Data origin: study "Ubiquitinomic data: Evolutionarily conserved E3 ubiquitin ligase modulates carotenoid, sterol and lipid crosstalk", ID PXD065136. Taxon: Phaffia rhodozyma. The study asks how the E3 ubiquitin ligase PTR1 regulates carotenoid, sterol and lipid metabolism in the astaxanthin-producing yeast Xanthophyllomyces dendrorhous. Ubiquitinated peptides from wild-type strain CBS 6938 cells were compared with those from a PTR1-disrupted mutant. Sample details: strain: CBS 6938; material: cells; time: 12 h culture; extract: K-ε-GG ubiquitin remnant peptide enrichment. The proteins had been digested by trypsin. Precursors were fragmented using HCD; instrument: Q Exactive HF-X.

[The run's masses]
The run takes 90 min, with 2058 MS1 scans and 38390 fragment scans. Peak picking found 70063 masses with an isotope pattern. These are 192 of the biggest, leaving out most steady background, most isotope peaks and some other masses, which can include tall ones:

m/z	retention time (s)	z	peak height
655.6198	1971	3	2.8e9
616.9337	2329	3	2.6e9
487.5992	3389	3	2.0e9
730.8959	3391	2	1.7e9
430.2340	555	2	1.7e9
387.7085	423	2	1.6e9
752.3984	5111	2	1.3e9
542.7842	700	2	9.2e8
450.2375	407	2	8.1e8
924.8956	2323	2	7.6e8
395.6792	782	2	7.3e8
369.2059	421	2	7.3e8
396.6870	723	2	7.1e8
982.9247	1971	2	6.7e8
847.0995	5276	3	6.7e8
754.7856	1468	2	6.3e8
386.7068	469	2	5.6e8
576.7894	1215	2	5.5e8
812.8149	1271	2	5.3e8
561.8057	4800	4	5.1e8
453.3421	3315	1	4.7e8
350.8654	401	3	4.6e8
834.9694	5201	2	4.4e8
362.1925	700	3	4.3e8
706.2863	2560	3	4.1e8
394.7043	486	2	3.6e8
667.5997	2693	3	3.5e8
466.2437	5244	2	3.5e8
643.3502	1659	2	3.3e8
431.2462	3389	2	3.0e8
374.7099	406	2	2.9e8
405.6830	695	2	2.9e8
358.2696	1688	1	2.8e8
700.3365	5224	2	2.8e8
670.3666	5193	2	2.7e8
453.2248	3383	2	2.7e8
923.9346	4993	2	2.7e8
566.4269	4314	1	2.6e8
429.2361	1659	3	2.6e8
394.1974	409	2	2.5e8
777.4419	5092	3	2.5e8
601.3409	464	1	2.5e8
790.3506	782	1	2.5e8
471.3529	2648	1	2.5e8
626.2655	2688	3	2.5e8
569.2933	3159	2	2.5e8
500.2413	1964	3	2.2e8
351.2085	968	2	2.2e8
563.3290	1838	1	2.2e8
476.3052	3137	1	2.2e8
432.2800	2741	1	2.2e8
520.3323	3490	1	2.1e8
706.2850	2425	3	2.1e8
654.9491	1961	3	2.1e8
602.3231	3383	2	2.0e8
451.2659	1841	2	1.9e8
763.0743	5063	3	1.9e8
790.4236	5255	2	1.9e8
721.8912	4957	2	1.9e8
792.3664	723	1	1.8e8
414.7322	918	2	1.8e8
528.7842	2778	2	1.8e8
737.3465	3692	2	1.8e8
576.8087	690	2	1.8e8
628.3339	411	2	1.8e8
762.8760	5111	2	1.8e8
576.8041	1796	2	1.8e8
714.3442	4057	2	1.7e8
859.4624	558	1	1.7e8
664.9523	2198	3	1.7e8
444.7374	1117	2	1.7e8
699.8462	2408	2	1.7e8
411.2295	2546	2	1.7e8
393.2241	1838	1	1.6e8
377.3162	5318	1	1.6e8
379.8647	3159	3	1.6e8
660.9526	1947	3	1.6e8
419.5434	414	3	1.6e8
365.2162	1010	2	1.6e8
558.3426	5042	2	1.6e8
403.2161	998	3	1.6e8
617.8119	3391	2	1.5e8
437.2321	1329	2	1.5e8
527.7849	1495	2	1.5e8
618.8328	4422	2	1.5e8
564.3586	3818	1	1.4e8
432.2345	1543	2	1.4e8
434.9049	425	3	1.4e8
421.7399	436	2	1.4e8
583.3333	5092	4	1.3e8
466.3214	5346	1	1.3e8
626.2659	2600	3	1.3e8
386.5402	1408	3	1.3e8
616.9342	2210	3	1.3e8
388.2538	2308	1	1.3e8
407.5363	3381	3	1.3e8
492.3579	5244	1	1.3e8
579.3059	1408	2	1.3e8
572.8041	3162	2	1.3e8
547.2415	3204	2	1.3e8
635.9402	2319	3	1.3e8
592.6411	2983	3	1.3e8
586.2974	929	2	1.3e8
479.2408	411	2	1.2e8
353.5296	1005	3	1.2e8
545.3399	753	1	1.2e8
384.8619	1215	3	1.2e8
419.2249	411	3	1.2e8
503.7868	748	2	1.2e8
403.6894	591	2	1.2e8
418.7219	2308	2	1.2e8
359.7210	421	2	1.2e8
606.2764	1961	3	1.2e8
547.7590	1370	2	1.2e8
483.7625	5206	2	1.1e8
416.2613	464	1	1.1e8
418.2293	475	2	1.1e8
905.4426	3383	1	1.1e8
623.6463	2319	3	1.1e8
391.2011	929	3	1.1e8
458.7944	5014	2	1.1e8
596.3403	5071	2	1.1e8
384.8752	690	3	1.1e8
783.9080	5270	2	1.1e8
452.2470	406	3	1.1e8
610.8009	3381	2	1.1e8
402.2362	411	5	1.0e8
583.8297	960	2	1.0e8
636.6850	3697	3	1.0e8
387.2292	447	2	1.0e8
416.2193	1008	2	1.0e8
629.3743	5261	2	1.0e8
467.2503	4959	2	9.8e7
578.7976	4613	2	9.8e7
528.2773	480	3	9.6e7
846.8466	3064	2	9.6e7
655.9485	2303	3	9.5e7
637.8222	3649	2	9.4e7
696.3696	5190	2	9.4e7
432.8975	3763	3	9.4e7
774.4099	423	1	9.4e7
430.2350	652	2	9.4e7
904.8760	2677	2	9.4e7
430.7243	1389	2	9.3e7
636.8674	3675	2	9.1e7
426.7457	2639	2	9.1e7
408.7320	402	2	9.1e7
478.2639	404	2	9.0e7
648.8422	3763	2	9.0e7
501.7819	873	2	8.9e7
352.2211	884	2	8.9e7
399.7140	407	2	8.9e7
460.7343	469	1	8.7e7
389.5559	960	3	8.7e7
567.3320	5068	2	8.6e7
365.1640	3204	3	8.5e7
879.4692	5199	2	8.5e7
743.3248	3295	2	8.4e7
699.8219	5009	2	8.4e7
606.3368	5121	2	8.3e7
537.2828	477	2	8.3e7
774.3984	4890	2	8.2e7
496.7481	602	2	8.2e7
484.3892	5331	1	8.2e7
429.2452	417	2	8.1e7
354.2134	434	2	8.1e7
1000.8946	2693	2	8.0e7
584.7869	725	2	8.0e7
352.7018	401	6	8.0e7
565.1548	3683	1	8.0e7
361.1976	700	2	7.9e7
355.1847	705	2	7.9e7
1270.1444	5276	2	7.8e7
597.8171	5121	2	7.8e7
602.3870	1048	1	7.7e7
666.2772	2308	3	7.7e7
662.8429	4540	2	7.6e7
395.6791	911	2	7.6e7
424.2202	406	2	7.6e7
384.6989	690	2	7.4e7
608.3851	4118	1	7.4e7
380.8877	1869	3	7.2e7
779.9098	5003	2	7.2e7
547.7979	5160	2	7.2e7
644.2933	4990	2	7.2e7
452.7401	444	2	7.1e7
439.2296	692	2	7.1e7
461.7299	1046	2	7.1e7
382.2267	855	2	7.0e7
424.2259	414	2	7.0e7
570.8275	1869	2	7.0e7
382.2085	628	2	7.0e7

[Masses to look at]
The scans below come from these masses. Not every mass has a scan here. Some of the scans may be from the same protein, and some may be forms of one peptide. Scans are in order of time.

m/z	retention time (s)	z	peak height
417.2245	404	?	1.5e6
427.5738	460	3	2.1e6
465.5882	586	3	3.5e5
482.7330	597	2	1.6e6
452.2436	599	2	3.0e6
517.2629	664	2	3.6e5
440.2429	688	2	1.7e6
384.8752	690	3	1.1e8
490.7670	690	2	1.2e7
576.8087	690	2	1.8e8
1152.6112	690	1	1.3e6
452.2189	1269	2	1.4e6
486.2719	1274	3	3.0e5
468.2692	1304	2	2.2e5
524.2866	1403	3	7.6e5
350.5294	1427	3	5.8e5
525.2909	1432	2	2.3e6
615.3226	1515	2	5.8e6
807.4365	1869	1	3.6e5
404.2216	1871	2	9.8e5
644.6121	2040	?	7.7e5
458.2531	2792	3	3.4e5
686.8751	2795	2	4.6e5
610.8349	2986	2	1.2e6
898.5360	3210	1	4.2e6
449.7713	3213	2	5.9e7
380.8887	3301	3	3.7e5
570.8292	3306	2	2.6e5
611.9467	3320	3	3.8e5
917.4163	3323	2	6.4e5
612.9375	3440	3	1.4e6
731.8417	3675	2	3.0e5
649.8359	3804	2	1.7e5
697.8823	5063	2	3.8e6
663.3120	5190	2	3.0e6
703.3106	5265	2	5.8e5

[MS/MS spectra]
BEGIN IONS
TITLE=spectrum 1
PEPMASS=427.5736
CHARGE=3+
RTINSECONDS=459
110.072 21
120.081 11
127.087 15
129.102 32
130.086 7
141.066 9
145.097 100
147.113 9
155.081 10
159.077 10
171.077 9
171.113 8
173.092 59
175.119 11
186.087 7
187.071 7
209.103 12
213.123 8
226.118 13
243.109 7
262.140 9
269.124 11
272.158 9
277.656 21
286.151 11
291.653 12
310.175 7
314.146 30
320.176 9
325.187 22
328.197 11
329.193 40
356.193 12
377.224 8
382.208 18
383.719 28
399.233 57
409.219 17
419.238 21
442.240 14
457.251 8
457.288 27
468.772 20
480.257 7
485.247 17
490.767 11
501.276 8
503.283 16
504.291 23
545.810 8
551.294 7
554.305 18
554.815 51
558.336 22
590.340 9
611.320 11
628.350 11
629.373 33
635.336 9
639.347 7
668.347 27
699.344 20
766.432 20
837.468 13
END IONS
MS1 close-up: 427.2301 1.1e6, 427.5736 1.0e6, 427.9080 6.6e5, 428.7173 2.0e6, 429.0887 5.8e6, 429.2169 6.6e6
Candidate: unknown

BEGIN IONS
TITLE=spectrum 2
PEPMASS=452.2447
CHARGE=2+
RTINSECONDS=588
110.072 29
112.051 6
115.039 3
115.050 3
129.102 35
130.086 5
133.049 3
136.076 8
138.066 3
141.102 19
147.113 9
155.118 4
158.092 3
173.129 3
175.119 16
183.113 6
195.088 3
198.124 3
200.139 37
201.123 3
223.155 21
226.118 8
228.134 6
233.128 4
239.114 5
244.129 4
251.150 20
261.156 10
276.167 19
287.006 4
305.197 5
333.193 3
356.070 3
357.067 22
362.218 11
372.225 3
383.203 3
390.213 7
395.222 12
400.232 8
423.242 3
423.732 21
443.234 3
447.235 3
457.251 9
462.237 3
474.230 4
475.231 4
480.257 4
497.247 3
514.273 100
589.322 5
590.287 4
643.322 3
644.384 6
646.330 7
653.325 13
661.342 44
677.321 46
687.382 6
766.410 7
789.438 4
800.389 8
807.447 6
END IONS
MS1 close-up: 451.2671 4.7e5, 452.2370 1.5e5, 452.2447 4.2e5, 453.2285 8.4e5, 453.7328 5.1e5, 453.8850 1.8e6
Candidate: K[GG]FGGPGAR (confidence 99%)
Fragment matches:
158.092  y1-NH3
175.119  y1
226.118  int PGA
362.218  a2
383.203  y4-NH3
390.213  b2
400.232  y4
443.234  p-H2O²⁺
447.235  b3
457.251  y5
497.247  y6-NH3
514.273  y6
661.342  y7

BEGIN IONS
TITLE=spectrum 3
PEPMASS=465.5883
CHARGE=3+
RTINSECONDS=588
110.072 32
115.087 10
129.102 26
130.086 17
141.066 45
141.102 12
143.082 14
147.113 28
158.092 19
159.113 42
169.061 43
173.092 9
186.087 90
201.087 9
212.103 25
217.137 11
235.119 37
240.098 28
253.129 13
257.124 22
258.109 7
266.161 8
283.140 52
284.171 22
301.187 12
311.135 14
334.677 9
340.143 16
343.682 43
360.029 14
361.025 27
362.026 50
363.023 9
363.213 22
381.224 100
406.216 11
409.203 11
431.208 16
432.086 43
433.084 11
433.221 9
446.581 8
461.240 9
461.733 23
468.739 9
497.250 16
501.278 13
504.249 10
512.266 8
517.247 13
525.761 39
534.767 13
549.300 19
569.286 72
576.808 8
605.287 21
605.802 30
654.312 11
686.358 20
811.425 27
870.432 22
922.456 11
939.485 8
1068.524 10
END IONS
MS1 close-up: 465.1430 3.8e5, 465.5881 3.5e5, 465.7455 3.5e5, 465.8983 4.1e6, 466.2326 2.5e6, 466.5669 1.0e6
Candidate: K[GG]TATAVAHATPGR (confidence 60%); or none of these (confidence 40%)
Fragment matches:
110.072  H immonium
158.092  y1-NH3
501.278  y5
576.808  y12²⁺

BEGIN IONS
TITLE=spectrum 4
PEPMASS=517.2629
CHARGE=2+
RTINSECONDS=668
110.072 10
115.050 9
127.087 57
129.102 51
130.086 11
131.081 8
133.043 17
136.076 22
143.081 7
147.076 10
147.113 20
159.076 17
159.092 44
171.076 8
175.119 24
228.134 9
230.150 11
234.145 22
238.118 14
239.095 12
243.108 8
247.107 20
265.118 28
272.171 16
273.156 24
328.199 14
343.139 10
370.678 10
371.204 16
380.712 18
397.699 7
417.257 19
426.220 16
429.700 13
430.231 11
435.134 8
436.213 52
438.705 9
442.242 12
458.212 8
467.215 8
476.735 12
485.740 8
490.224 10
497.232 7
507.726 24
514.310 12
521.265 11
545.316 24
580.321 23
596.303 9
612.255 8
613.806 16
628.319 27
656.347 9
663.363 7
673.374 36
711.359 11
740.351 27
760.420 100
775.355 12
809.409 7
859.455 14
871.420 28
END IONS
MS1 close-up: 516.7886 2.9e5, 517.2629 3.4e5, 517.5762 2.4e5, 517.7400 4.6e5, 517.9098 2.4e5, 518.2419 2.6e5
Candidate: SSWQQK[GG]R (confidence 99%)
Fragment matches:
147.076  a2
159.092  W immonium
175.119  y1
343.139  b3-H2O
417.257  y2
430.231  y5²⁺
545.316  y3
656.347  y4-NH3
673.374  y4
859.455  y5
Likely co-fragmented peptide: TGTM[Oxidation]WAHSK (2+), giving y1 147.113, b2 159.076, y2 234.145, y3 371.204, y4 442.242, y5 628.319, y6 775.355

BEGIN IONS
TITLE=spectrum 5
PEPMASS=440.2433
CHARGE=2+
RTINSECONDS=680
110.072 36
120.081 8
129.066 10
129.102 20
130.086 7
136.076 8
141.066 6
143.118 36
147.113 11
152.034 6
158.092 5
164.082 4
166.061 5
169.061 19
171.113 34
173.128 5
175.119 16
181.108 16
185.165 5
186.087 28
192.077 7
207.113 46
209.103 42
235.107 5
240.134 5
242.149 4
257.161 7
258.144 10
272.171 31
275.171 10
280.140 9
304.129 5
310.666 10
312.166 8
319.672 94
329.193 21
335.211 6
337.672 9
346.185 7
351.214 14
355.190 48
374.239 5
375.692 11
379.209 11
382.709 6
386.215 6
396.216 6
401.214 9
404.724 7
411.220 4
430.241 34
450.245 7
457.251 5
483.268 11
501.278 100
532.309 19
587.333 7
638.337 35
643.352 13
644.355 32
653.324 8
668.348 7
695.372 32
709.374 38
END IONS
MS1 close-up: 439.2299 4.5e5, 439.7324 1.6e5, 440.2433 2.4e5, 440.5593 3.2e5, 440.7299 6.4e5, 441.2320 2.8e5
Candidate: AVAHATPGR (confidence 99%)
Fragment matches:
110.072  H immonium
143.118  a2
158.092  y1-NH3
171.113  b2
175.119  y1
181.108  int AH-CO
207.113  y4-NH3²⁺
209.103  int AH
242.149  b3
280.140  int AHA
310.666  y6-H2O²⁺
312.166  y3-NH3
319.672  y6²⁺
329.193  y3
346.185  y7-H2O²⁺
351.214  a4
355.190  y7²⁺
379.209  b4
404.724  y8²⁺
430.241  y4
450.245  b5
483.268  y5-H2O
501.278  y5
638.337  y6
709.374  y7

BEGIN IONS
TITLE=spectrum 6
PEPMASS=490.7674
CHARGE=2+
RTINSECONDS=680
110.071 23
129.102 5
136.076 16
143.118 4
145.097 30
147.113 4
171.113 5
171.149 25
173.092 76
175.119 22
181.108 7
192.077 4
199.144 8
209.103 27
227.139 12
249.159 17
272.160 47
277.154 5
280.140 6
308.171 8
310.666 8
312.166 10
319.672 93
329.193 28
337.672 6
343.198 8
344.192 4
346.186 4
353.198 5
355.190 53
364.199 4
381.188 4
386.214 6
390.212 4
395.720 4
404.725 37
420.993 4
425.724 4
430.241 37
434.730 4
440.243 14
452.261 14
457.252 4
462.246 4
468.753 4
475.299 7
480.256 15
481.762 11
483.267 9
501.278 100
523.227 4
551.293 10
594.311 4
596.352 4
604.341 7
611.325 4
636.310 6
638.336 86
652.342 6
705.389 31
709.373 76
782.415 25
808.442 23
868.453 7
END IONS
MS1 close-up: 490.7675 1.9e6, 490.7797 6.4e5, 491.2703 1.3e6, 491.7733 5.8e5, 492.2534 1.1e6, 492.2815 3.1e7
Compared with scan 5, this peptide measures about 101.05 Da heavier. Recurring here: scan 5's y3, y4, y5, y6, y6²⁺, y7, y7²⁺ and y8²⁺. Shifted by that mass: that scan's b2 to 272.160 (b3 here), b3 to 343.198 (b4 here), b4 to 480.256 (b5 here), b5 to 551.293 (b6 here).
Candidate: TAVAHATPGR (confidence 99%)
Fragment matches:
110.071  H immonium
143.118  int AV-CO
145.097  a2
171.113  int AV
173.092  b2
175.119  y1
181.108  int AH-CO
209.103  int AH
272.160  b3
280.140  int AHA
308.171  int VAH
310.666  y6-H2O²⁺
312.166  y3-NH3
319.672  y6²⁺
329.193  y3
343.198  b4
346.186  y7-H2O²⁺
355.190  y7²⁺
381.188  int AHAT
395.720  y8-H2O²⁺
404.725  y8²⁺
430.241  y4
440.243  y9²⁺
452.261  a5
462.246  b5-H2O
480.256  b5
481.762  p-H2O²⁺
483.267  y5-H2O
501.278  y5
551.293  b6
638.336  y6
652.342  b7
709.373  y7
808.442  y8

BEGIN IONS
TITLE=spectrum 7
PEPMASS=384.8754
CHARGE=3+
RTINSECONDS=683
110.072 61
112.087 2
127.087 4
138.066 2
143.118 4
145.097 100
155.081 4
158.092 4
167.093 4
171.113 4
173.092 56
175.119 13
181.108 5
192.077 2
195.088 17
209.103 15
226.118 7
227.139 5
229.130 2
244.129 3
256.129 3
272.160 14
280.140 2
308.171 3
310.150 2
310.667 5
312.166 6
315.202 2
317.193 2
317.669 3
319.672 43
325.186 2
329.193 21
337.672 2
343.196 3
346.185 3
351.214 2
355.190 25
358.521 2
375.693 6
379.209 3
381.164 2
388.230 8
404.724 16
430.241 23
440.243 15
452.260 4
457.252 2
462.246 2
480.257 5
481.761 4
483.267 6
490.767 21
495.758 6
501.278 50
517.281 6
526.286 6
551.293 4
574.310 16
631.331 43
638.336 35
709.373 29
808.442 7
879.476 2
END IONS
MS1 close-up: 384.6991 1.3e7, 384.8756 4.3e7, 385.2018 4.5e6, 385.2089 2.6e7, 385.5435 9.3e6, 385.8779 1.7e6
Compared with scan 6, the neutral mass is about 172.08 Da heavier. The two peak together, so the shorter may have broken off the longer in the ion source. Shared peaks include that scan's y5, y6, y6²⁺, y7, y7²⁺, y8, y8²⁺ and y9²⁺.
Candidate: TATAVAHATPGR (confidence 99%)
Fragment matches:
110.072  H immonium
112.087  R-NH3 immonium
143.118  int AV-CO
145.097  a2
155.081  b2-H2O
158.092  y1-NH3
171.113  int AV
173.092  b2
175.119  y1
181.108  int AH-CO
209.103  int AH
226.118  int ATA-H2O
244.129  int ATA
256.129  b3-H2O
272.160  int TAV
280.140  int AHA
308.171  int VAH
310.150  int HAT
310.667  y6-H2O²⁺
312.166  y3-NH3
317.669  b7-H2O²⁺
319.672  y6²⁺
329.193  y3
343.196  int ATAV
346.185  y7-H2O²⁺
355.190  y7²⁺
379.209  int AVAH
404.724  y8²⁺
430.241  y4
440.243  y9²⁺
481.761  y10-H2O²⁺
483.267  y5-H2O
490.767  y10²⁺
501.278  y5
517.281  y11-H2O²⁺
526.286  y11²⁺
638.336  y6
709.373  y7
808.442  y8
879.476  y9

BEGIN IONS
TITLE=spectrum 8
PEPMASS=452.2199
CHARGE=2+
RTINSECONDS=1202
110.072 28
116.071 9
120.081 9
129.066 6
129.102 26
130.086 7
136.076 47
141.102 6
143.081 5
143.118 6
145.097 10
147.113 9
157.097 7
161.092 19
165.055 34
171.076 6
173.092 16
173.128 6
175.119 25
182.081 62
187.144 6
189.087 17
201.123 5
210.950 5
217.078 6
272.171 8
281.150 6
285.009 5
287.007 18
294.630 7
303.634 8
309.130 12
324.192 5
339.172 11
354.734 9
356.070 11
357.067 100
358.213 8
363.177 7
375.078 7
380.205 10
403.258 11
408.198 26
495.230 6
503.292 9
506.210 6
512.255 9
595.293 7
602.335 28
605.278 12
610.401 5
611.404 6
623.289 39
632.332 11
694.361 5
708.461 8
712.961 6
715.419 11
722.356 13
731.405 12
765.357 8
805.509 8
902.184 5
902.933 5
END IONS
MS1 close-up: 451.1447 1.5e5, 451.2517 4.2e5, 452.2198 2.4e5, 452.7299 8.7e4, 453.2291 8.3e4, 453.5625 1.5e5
Candidate: GGGHVSQVY (confidence 99%)
Fragment matches:
110.072  H immonium
136.076  Y immonium
182.081  y1
281.150  y2
303.634  b7-NH3²⁺
309.130  b4
380.205  a5
408.198  b5
495.230  b6
595.293  a7
605.278  b7-H2O
623.289  b7
694.361  a8
722.356  b8

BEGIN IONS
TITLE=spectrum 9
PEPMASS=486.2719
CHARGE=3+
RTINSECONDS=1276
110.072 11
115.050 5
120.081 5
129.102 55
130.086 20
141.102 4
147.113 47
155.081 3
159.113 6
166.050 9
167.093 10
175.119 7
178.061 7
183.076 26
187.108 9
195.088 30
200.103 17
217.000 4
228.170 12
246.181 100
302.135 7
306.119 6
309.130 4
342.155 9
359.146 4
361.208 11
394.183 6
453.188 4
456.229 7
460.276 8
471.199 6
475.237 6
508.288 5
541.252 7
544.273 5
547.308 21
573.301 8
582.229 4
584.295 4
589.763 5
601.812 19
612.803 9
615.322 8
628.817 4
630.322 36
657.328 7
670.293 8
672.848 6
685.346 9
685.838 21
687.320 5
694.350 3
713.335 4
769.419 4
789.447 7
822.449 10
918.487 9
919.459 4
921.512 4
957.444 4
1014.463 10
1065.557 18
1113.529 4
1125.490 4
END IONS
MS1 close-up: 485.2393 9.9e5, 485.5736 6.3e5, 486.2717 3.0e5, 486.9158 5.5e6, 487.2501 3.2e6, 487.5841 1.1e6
Candidate: VKGGGHVSQVYAVR (confidence 90%)
Fragment matches:
110.072  H immonium
175.119  y1
228.170  b2
508.288  y4
615.322  y12²⁺
822.449  y7
921.512  y8

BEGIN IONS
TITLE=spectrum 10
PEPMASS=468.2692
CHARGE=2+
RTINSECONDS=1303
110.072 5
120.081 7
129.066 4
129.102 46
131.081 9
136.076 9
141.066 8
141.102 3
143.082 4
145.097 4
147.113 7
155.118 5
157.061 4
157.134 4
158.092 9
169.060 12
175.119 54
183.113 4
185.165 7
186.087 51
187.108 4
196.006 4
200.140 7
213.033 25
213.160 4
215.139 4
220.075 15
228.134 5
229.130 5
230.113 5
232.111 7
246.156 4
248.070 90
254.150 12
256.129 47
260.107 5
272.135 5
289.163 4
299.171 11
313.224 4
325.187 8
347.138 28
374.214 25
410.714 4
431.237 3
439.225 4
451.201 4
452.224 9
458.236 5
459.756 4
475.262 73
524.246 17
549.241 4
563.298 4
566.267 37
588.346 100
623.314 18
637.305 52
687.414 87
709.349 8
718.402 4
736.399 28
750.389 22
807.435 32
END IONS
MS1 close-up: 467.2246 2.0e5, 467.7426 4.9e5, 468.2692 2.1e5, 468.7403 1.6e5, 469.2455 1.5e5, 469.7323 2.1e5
Candidate: KALVAYDR (confidence 99%)
Fragment matches:
136.076  Y immonium
158.092  y1-NH3
175.119  y1
183.113  b2-NH3
200.140  b2
272.135  y2-H2O
313.224  b3
459.756  p-NH3²⁺
524.246  y4
623.314  y5
736.399  y6
807.435  y7

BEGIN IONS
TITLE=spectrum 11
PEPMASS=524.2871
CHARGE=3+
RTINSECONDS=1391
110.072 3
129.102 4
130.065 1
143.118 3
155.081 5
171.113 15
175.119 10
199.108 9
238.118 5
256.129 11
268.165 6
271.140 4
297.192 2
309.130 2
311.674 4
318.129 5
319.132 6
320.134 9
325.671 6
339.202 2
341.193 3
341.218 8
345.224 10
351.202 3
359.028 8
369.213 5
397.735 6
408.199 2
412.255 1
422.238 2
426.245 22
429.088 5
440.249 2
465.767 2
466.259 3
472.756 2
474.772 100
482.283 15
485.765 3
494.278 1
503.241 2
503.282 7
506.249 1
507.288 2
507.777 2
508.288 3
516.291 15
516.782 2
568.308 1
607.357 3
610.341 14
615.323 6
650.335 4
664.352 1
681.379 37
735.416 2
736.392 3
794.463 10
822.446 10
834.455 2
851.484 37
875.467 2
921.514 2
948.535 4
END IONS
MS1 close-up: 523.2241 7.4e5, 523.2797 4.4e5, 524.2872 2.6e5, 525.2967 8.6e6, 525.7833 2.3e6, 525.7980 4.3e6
Compared with scan 9, the neutral mass is about 114.05 Da heavier. The peaks in common include that scan's y1, y4, y7, y8 and y12²⁺.
Candidate: VK[GG]GGGHVSQVYAVR (confidence 90%)
Fragment matches:
110.072  H immonium
175.119  y1
325.671  b6²⁺
345.224  y3
508.288  y4
607.357  y5
615.323  y12²⁺
650.335  b6
735.416  y6
736.392  y13²⁺
822.446  y7
921.514  y8

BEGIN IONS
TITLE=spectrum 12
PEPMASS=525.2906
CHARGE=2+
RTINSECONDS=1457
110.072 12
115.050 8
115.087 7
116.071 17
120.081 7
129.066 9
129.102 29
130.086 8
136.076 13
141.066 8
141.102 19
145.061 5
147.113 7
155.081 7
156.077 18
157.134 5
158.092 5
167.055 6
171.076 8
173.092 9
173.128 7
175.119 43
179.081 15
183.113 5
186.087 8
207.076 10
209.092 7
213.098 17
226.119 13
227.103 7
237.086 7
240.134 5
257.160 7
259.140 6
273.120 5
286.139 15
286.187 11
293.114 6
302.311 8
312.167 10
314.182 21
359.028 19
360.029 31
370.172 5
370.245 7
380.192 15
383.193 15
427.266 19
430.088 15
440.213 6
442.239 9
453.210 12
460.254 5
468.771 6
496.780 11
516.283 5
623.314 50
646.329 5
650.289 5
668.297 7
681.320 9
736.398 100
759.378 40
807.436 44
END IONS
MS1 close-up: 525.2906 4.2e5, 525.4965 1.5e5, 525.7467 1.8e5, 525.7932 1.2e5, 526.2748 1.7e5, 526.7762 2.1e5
Against scan 10, the neutral mass is about 114.04 Da heavier. The peaks in common include that scan's y1, y5, y6 and y7. Moved by the same mass: that scan's b2 to 314.182, b3 to 427.266.
Candidate: K[GG]ALVAYDR (confidence 99%)
Fragment matches:
136.076  Y immonium
158.092  y1-NH3
175.119  y1
273.120  y2-NH3
286.187  a2
314.182  b2
427.266  b3
453.210  y3
516.283  p-H2O²⁺
623.314  y5
736.398  y6
807.436  y7

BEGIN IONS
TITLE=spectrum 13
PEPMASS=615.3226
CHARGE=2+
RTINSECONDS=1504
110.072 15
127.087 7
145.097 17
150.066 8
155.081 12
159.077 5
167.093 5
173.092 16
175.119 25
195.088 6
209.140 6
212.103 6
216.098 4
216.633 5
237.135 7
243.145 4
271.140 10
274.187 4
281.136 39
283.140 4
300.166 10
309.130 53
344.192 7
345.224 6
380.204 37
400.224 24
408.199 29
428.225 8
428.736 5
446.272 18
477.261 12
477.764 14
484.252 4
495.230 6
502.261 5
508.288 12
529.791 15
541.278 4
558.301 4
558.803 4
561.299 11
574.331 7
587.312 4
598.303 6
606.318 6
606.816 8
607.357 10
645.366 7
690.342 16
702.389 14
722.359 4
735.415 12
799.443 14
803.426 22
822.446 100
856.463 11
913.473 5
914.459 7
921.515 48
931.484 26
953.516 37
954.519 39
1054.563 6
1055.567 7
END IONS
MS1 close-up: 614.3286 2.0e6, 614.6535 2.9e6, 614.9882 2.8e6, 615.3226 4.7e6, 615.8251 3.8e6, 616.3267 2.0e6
Compared with scan 9, the neutral mass is about 227.16 Da lighter. The peaks in common include scan 9's y1, y4, y7 and y8.
Candidate: GGGHVSQVYAVR (confidence 99%)
Fragment matches:
110.072  H immonium
175.119  y1
274.187  y2
281.136  a4
309.130  b4
345.224  y3
380.204  a5
408.199  b5
495.230  b6
508.288  y4
529.791  y9²⁺
558.301  y10²⁺
558.803  y10²⁺ isotope
606.318  p-H2O²⁺
606.816  p-H2O²⁺ isotope
607.357  y5
722.359  b8
735.415  y6
822.446  y7
921.515  y8

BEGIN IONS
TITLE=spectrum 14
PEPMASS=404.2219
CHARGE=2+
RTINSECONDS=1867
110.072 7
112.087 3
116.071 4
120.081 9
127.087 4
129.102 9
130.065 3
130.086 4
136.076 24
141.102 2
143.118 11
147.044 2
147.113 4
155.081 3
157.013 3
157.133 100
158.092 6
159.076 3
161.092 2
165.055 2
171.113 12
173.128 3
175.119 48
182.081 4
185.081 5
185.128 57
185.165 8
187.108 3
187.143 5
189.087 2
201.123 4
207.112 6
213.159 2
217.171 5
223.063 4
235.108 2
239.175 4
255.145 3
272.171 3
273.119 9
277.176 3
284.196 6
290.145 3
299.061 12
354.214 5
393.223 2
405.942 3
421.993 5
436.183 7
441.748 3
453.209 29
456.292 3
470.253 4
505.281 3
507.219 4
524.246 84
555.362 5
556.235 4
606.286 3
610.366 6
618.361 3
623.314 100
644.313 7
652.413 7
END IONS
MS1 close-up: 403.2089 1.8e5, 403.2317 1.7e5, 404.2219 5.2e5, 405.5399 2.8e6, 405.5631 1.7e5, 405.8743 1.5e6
Against scan 10, the neutral mass is about 128.09 Da lighter. Shared peaks include that scan's y1, y4 and y5. Shifted by that mass: scan 10's b3 to 185.128 (b2 here).
Candidate: ALVAYDR (confidence 99%)
Fragment matches:
112.087  R-NH3 immonium
136.076  Y immonium
143.118  int VA-CO
157.133  a2
158.092  y1-NH3
171.113  int VA
175.119  y1
185.128  b2
185.165  int LV-CO
207.112  int AY-CO
213.159  int LV
235.108  int AY
273.119  y2-NH3
284.196  b3
290.145  y2
436.183  y3-NH3
453.209  y3
507.219  y4-NH3
524.246  y4
606.286  y5-NH3
623.314  y5

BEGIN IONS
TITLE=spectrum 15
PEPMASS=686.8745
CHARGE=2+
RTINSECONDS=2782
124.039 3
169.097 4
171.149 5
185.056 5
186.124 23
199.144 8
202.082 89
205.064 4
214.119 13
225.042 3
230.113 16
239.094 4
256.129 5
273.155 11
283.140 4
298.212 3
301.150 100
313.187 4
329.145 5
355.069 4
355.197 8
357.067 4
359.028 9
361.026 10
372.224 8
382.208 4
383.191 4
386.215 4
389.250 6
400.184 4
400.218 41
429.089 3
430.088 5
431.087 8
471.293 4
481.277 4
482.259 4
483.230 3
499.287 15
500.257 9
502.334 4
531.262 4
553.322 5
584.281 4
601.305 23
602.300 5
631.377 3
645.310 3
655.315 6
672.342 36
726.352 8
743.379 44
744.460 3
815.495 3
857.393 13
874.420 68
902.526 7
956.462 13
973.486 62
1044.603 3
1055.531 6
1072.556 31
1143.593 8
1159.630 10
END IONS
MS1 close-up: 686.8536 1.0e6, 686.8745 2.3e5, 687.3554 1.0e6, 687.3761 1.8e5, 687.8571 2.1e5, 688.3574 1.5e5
Candidate: NVDAASALEIK[GG]K (confidence 85%); or NVDAASALEIKK[GG] (confidence 15%)
Fragment matches for the leading candidate:
186.124  a2
214.119  b2
230.113  int AAS
301.150  a3
329.145  b3
372.224  y2-NH3
389.250  y2
400.184  b4
502.334  y3
631.377  y4
744.460  y5
815.495  y6
902.526  y7
1044.603  y9
1159.630  y10

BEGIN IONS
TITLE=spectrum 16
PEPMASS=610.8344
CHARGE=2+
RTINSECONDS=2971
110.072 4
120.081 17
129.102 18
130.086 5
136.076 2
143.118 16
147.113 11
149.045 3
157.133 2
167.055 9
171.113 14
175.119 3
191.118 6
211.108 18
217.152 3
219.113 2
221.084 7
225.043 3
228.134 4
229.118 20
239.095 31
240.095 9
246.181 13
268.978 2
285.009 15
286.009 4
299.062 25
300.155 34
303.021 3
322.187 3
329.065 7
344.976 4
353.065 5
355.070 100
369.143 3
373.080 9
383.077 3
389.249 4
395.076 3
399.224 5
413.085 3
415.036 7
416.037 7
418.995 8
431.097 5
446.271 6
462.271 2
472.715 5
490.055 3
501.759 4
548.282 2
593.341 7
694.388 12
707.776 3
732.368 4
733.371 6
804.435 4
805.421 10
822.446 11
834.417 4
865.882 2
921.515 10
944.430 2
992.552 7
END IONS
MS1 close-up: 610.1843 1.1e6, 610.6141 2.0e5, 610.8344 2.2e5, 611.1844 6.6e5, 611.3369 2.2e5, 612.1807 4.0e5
Candidate: [Acetyl]-SVAVQTFGK[GG]K (confidence 99%)
Fragment matches:
120.081  F immonium
129.102  y1-H2O
130.086  y1-NH3
147.113  y1
211.108  b2-H2O
229.118  b2
300.155  b3
389.249  y2
399.224  b4
446.271  y3
548.282  int TFGK[GG]
593.341  y4
694.388  y5
804.435  y6-H2O
805.421  y6-NH3
822.446  y6
921.515  y7
992.552  y8

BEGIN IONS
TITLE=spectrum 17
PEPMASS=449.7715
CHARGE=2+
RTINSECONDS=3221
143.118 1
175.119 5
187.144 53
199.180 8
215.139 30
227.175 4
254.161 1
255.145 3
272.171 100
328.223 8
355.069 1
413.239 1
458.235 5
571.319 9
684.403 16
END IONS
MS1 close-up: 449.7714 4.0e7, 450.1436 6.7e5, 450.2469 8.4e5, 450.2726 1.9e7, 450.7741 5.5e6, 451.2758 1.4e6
Candidate: TLLIADPR (confidence 99%)
Fragment matches:
175.119  y1
187.144  a2
199.180  int LL-CO
215.139  b2
227.175  int LL
254.161  y2-H2O
255.145  y2-NH3
272.171  y2
328.223  b3
413.239  int LIAD
458.235  y4
571.319  y5
684.403  y6

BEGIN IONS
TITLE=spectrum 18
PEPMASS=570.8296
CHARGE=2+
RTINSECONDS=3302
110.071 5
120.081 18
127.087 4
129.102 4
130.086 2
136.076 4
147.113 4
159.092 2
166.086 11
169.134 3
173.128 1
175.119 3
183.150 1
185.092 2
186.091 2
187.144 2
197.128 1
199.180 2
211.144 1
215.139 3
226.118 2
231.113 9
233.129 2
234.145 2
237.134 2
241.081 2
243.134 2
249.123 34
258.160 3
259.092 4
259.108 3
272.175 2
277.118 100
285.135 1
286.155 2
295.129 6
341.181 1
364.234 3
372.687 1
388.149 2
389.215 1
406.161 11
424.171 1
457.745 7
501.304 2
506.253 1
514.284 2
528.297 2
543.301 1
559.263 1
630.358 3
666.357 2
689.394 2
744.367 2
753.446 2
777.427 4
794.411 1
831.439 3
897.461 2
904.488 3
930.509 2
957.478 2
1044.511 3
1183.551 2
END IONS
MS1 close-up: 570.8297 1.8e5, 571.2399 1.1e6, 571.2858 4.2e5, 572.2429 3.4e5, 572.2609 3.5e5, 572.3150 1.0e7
Candidate: LLHFGAINGAK (confidence 99%)
Fragment matches:
110.071  H immonium
120.081  F immonium
129.102  y1-H2O
130.086  y1-NH3
147.113  y1
199.180  a2
364.234  b3
389.215  y4
457.745  y9²⁺
514.284  y10²⁺
630.358  y7
777.427  y8
897.461  y9-NH3

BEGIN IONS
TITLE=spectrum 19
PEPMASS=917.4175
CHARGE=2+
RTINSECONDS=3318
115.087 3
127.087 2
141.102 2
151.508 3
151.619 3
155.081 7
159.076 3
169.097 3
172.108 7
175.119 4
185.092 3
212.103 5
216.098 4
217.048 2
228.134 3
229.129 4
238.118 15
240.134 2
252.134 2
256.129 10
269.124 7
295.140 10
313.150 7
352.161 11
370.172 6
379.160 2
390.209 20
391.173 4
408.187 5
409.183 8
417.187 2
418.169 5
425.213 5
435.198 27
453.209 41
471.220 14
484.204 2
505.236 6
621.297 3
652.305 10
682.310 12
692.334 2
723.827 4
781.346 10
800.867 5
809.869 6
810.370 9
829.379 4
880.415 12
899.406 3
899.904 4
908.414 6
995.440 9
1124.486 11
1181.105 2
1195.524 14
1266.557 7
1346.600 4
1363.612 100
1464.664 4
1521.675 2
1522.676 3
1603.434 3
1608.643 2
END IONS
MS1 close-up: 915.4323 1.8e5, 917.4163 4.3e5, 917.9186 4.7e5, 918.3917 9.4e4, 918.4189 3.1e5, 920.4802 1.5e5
Candidate: TGGPGTPAAEDVEFDTNR (confidence 99%)
Fragment matches:
127.087  int GP-CO
141.102  int PA-CO
155.081  int GP
159.076  b2
169.097  int PA
175.119  y1
212.103  int GGP
216.098  b3
238.118  int PGT-H2O
240.134  int PAA
256.129  int PGT
269.124  int GGPG
295.140  b4-H2O
313.150  b4
352.161  b5-H2O
370.172  b5
390.209  y3
453.209  b6-H2O
471.220  b6
484.204  int PAAED
505.236  y4
621.297  b8-H2O
652.305  y5
682.310  y12²⁺
692.334  b9-H2O
723.827  y13-H2O²⁺
781.346  y6
800.867  y15-H2O²⁺
809.869  y15²⁺
810.370  y15²⁺ isotope
829.379  y16-H2O²⁺
880.415  y7
908.414  p-H2O²⁺
995.440  y8
1124.486  y9
1195.524  y10
1266.557  y11
1363.612  y12
1464.664  y13
1521.675  y14
1522.676  y14 isotope

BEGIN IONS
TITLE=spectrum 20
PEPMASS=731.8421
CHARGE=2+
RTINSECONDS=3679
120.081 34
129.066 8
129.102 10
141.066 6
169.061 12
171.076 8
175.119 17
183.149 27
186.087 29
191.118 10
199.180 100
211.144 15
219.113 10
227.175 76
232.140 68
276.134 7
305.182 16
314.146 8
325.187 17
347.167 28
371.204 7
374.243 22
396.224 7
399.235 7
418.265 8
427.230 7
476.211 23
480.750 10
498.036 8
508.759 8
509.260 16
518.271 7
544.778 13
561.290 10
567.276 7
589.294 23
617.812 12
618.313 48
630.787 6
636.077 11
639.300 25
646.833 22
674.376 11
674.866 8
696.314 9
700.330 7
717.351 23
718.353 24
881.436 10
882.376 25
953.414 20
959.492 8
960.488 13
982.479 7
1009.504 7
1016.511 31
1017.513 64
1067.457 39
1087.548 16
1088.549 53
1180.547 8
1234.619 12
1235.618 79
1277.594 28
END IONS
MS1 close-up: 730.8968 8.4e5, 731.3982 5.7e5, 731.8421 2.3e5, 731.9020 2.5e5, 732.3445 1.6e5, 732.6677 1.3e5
Candidate: GQPLNAGEEMGGFR (confidence 99%)
Fragment matches:
120.081  F immonium
169.061  b2-NH3
175.119  y1
186.087  b2
325.187  int PLN
396.224  b4
567.276  y5
630.787  y12-NH3²⁺
639.300  y12²⁺
696.314  y6
882.376  y8
953.414  y9
1067.457  y10
1180.547  y11
1277.594  y12

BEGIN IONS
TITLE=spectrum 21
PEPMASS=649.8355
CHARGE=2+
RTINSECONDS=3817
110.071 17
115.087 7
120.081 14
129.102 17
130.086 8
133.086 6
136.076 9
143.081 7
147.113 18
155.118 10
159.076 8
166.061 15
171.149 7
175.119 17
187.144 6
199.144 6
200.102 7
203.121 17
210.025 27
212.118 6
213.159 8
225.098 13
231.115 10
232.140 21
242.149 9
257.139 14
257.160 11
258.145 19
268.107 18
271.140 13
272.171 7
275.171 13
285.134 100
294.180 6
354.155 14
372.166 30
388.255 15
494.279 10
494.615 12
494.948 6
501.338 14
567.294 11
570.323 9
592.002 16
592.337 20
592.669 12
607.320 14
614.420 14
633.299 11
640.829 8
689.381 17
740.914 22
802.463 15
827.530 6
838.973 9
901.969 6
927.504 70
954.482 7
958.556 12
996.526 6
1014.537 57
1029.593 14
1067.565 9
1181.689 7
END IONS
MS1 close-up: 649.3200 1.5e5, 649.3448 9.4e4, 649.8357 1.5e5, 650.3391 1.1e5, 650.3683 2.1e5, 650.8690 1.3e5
Candidate: FHSPAAWVVER (confidence 65%); or none of these (confidence 35%)
Fragment matches:
110.071  H immonium
120.081  F immonium
175.119  y1
257.139  a2
285.134  b2
354.155  b3-H2O
372.166  b3
567.294  y10-H2O²⁺
640.829  p-H2O²⁺
927.504  y8
996.526  y9-H2O
1014.537  y9
Likely co-fragmented peptide: AAQAGVLGLGESVK (2+), giving b2 143.081, y1 147.113, b3 271.140, y7 689.381, y8 802.463, y10 958.556, y11 1029.593

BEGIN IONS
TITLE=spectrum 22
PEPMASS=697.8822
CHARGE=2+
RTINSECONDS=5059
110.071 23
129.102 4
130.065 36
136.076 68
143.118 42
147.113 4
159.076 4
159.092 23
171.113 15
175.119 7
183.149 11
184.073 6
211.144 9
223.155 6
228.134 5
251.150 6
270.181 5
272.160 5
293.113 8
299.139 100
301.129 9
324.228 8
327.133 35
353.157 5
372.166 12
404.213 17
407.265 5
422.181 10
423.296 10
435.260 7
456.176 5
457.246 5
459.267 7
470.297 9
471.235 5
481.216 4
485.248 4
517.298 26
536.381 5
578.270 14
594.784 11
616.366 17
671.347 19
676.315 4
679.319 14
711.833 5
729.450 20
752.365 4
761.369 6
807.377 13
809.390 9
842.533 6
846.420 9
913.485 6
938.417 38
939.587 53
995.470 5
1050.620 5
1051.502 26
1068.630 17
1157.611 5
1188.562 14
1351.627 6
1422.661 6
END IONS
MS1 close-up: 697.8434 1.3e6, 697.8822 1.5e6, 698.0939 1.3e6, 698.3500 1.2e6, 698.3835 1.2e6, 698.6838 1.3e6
Candidate: YYEPILVIGAEK (confidence 99%)
Fragment matches:
129.102  y1-H2O
136.076  Y immonium
147.113  y1
183.149  int PI-CO
211.144  int PI
270.181  int VIG
293.113  int YE
299.139  a2
324.228  int PIL
327.133  b2
404.213  y4
423.296  int PILV
456.176  b3
470.297  y9²⁺
517.298  y5
536.381  int PILVI
616.366  y6
729.450  y7
842.533  y8
939.587  y9
1050.620  y10-H2O
1068.630  y10
Likely co-fragmented peptide: GLGASHQTGWTGLVAYHIMQTGVSC[Carbamidomethyl]R (4+), giving b2 171.113, y1 175.119, b3 228.134, y3 422.181, y5 578.270, y6 679.319, b8 752.365, y7 807.377, b9 809.390, y8 938.417, b10 995.470, y9 1051.502, y10 1188.562, y11 1351.627, y12 1422.661

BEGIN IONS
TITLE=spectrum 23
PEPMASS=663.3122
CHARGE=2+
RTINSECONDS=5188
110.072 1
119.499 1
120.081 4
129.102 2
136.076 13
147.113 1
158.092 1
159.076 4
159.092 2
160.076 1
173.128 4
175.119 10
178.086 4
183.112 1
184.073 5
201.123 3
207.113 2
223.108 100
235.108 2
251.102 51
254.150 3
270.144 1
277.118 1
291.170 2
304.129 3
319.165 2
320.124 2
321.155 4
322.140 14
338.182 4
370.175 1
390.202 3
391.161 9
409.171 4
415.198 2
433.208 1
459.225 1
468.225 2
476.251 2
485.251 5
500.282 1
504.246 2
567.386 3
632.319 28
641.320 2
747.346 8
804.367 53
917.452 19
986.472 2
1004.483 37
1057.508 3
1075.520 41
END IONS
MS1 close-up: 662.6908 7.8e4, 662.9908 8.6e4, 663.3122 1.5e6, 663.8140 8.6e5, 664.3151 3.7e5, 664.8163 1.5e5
Candidate: SYASLGDFFYR (confidence 99%)
Fragment matches:
120.081  F immonium
136.076  Y immonium
158.092  y1-NH3
159.076  int AS
173.128  int SL-CO
175.119  y1
183.112  int SL-H2O
201.123  int SL
207.113  int YA-CO
223.108  a2
235.108  int YA
251.102  b2
304.129  b3-H2O
320.124  int GDF
321.155  y2-NH3
322.140  b3
338.182  y2
391.161  b4-H2O
409.171  b4
433.208  int LGDF
459.225  y7²⁺
468.225  y3-NH3
485.251  y3
504.246  b5-H2O
632.319  y4
747.346  y5
804.367  y6
917.452  y7
986.472  y8-H2O
1004.483  y8
1057.508  y9-H2O
1075.520  y9

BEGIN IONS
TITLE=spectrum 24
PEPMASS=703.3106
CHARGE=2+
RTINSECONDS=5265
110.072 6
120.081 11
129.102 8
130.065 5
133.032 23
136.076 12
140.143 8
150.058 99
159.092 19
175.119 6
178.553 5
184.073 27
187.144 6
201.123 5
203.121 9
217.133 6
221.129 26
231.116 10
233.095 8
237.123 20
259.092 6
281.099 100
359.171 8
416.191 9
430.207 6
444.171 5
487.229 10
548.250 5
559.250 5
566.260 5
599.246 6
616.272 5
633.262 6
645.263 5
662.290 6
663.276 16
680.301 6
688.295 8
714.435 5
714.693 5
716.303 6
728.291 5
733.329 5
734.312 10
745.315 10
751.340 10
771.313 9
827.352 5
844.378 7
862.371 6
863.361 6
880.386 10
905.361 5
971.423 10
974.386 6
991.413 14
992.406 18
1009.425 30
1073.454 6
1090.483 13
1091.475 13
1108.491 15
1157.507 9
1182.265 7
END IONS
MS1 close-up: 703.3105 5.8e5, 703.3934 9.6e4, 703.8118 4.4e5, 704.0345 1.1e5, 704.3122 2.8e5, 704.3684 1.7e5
Candidate: unknown

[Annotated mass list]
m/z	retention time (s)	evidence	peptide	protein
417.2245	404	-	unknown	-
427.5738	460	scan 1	unknown	-
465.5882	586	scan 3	K[GG]TATAVAHATPGR (uncertain)	40s ribosomal protein s16 (A0A0F7SWQ1), if the peptide is right
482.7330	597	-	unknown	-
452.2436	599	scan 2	K[GG]FGGPGAR	40s ribosomal protein s16 (A0A0F7SWQ1)
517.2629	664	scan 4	SSWQQK[GG]R	PSD1
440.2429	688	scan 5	AVAHATPGR	40s ribosomal protein s16 (A0A0F7SWQ1)
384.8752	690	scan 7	TATAVAHATPGR	40s ribosomal protein s16 (A0A0F7SWQ1)
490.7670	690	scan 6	TAVAHATPGR	40s ribosomal protein s16 (A0A0F7SWQ1)
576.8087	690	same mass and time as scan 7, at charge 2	TATAVAHATPGR	40s ribosomal protein s16 (A0A0F7SWQ1)
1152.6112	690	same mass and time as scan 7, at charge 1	TATAVAHATPGR	40s ribosomal protein s16 (A0A0F7SWQ1)
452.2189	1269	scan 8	GGGHVSQVY	40s ribosomal protein s16 (A0A0F7SWQ1)
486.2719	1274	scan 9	VKGGGHVSQVYAVR	40s ribosomal protein s16 (A0A0F7SWQ1)
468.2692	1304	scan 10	KALVAYDR	40s ribosomal protein s16 (A0A0F7SWQ1)
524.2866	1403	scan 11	VK[GG]GGGHVSQVYAVR	40s ribosomal protein s16 (A0A0F7SWQ1)
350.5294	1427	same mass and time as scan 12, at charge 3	K[GG]ALVAYDR	40s ribosomal protein s16 (A0A0F7SWQ1)
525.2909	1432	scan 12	K[GG]ALVAYDR	40s ribosomal protein s16 (A0A0F7SWQ1)
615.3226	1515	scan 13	GGGHVSQVYAVR	40s ribosomal protein s16 (A0A0F7SWQ1)
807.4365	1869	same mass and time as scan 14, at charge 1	ALVAYDR	40s ribosomal protein s16 (A0A0F7SWQ1)
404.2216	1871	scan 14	ALVAYDR	40s ribosomal protein s16 (A0A0F7SWQ1)
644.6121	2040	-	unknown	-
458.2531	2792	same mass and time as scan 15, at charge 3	NVDAASALEIK[GG]K (site uncertain)	40s ribosomal protein s16 (A0A0F7SWQ1)
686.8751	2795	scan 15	NVDAASALEIK[GG]K (site uncertain)	40s ribosomal protein s16 (A0A0F7SWQ1)
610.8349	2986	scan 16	[Acetyl]-SVAVQTFGK[GG]K	40s ribosomal protein s16 (A0A0F7SWQ1)
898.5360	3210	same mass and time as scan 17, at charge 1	TLLIADPR	40s ribosomal protein s16 (A0A0F7SWQ1)
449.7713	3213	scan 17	TLLIADPR	40s ribosomal protein s16 (A0A0F7SWQ1)
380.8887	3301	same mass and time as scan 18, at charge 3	LLHFGAINGAK	PSD1
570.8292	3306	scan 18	LLHFGAINGAK	PSD1
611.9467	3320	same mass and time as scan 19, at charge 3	TGGPGTPAAEDVEFDTNR	PSD1
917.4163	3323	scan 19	TGGPGTPAAEDVEFDTNR	PSD1
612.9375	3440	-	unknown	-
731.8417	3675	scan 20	GQPLNAGEEMGGFR	PSD1
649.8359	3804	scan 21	FHSPAAWVVER (uncertain)	PSD1, if the peptide is right
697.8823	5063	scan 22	YYEPILVIGAEK	40s ribosomal protein s16 (A0A0F7SWQ1)
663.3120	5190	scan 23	SYASLGDFFYR	PSD1
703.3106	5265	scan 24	unknown	-

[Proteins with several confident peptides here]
- Scans 2, 5, 6, 7, 8, 9, 10, 11, 12, 13, 14, 15, 16, 17 and 22: 13 peptides of 40s ribosomal protein s16 (A0A0F7SWQ1, Phaffia rhodozyma). These scans cover residues 2-11, 13-24, 46-57, 67-80, 94-120 and 126-133 of its 141 residues. Scan 3 may belong here too.
- Scans 4, 18, 19, 20 and 23: 5 peptides of Phosphatidylserine decarboxylase proenzyme 1, mitochondrial (PSD1, A0A0F7SP98, Phaffia rhodozyma). These scans cover residues 120-126, 264-274, 296-306, 324-341 and 566-579 of its 620 residues. Scan 21 may belong here too.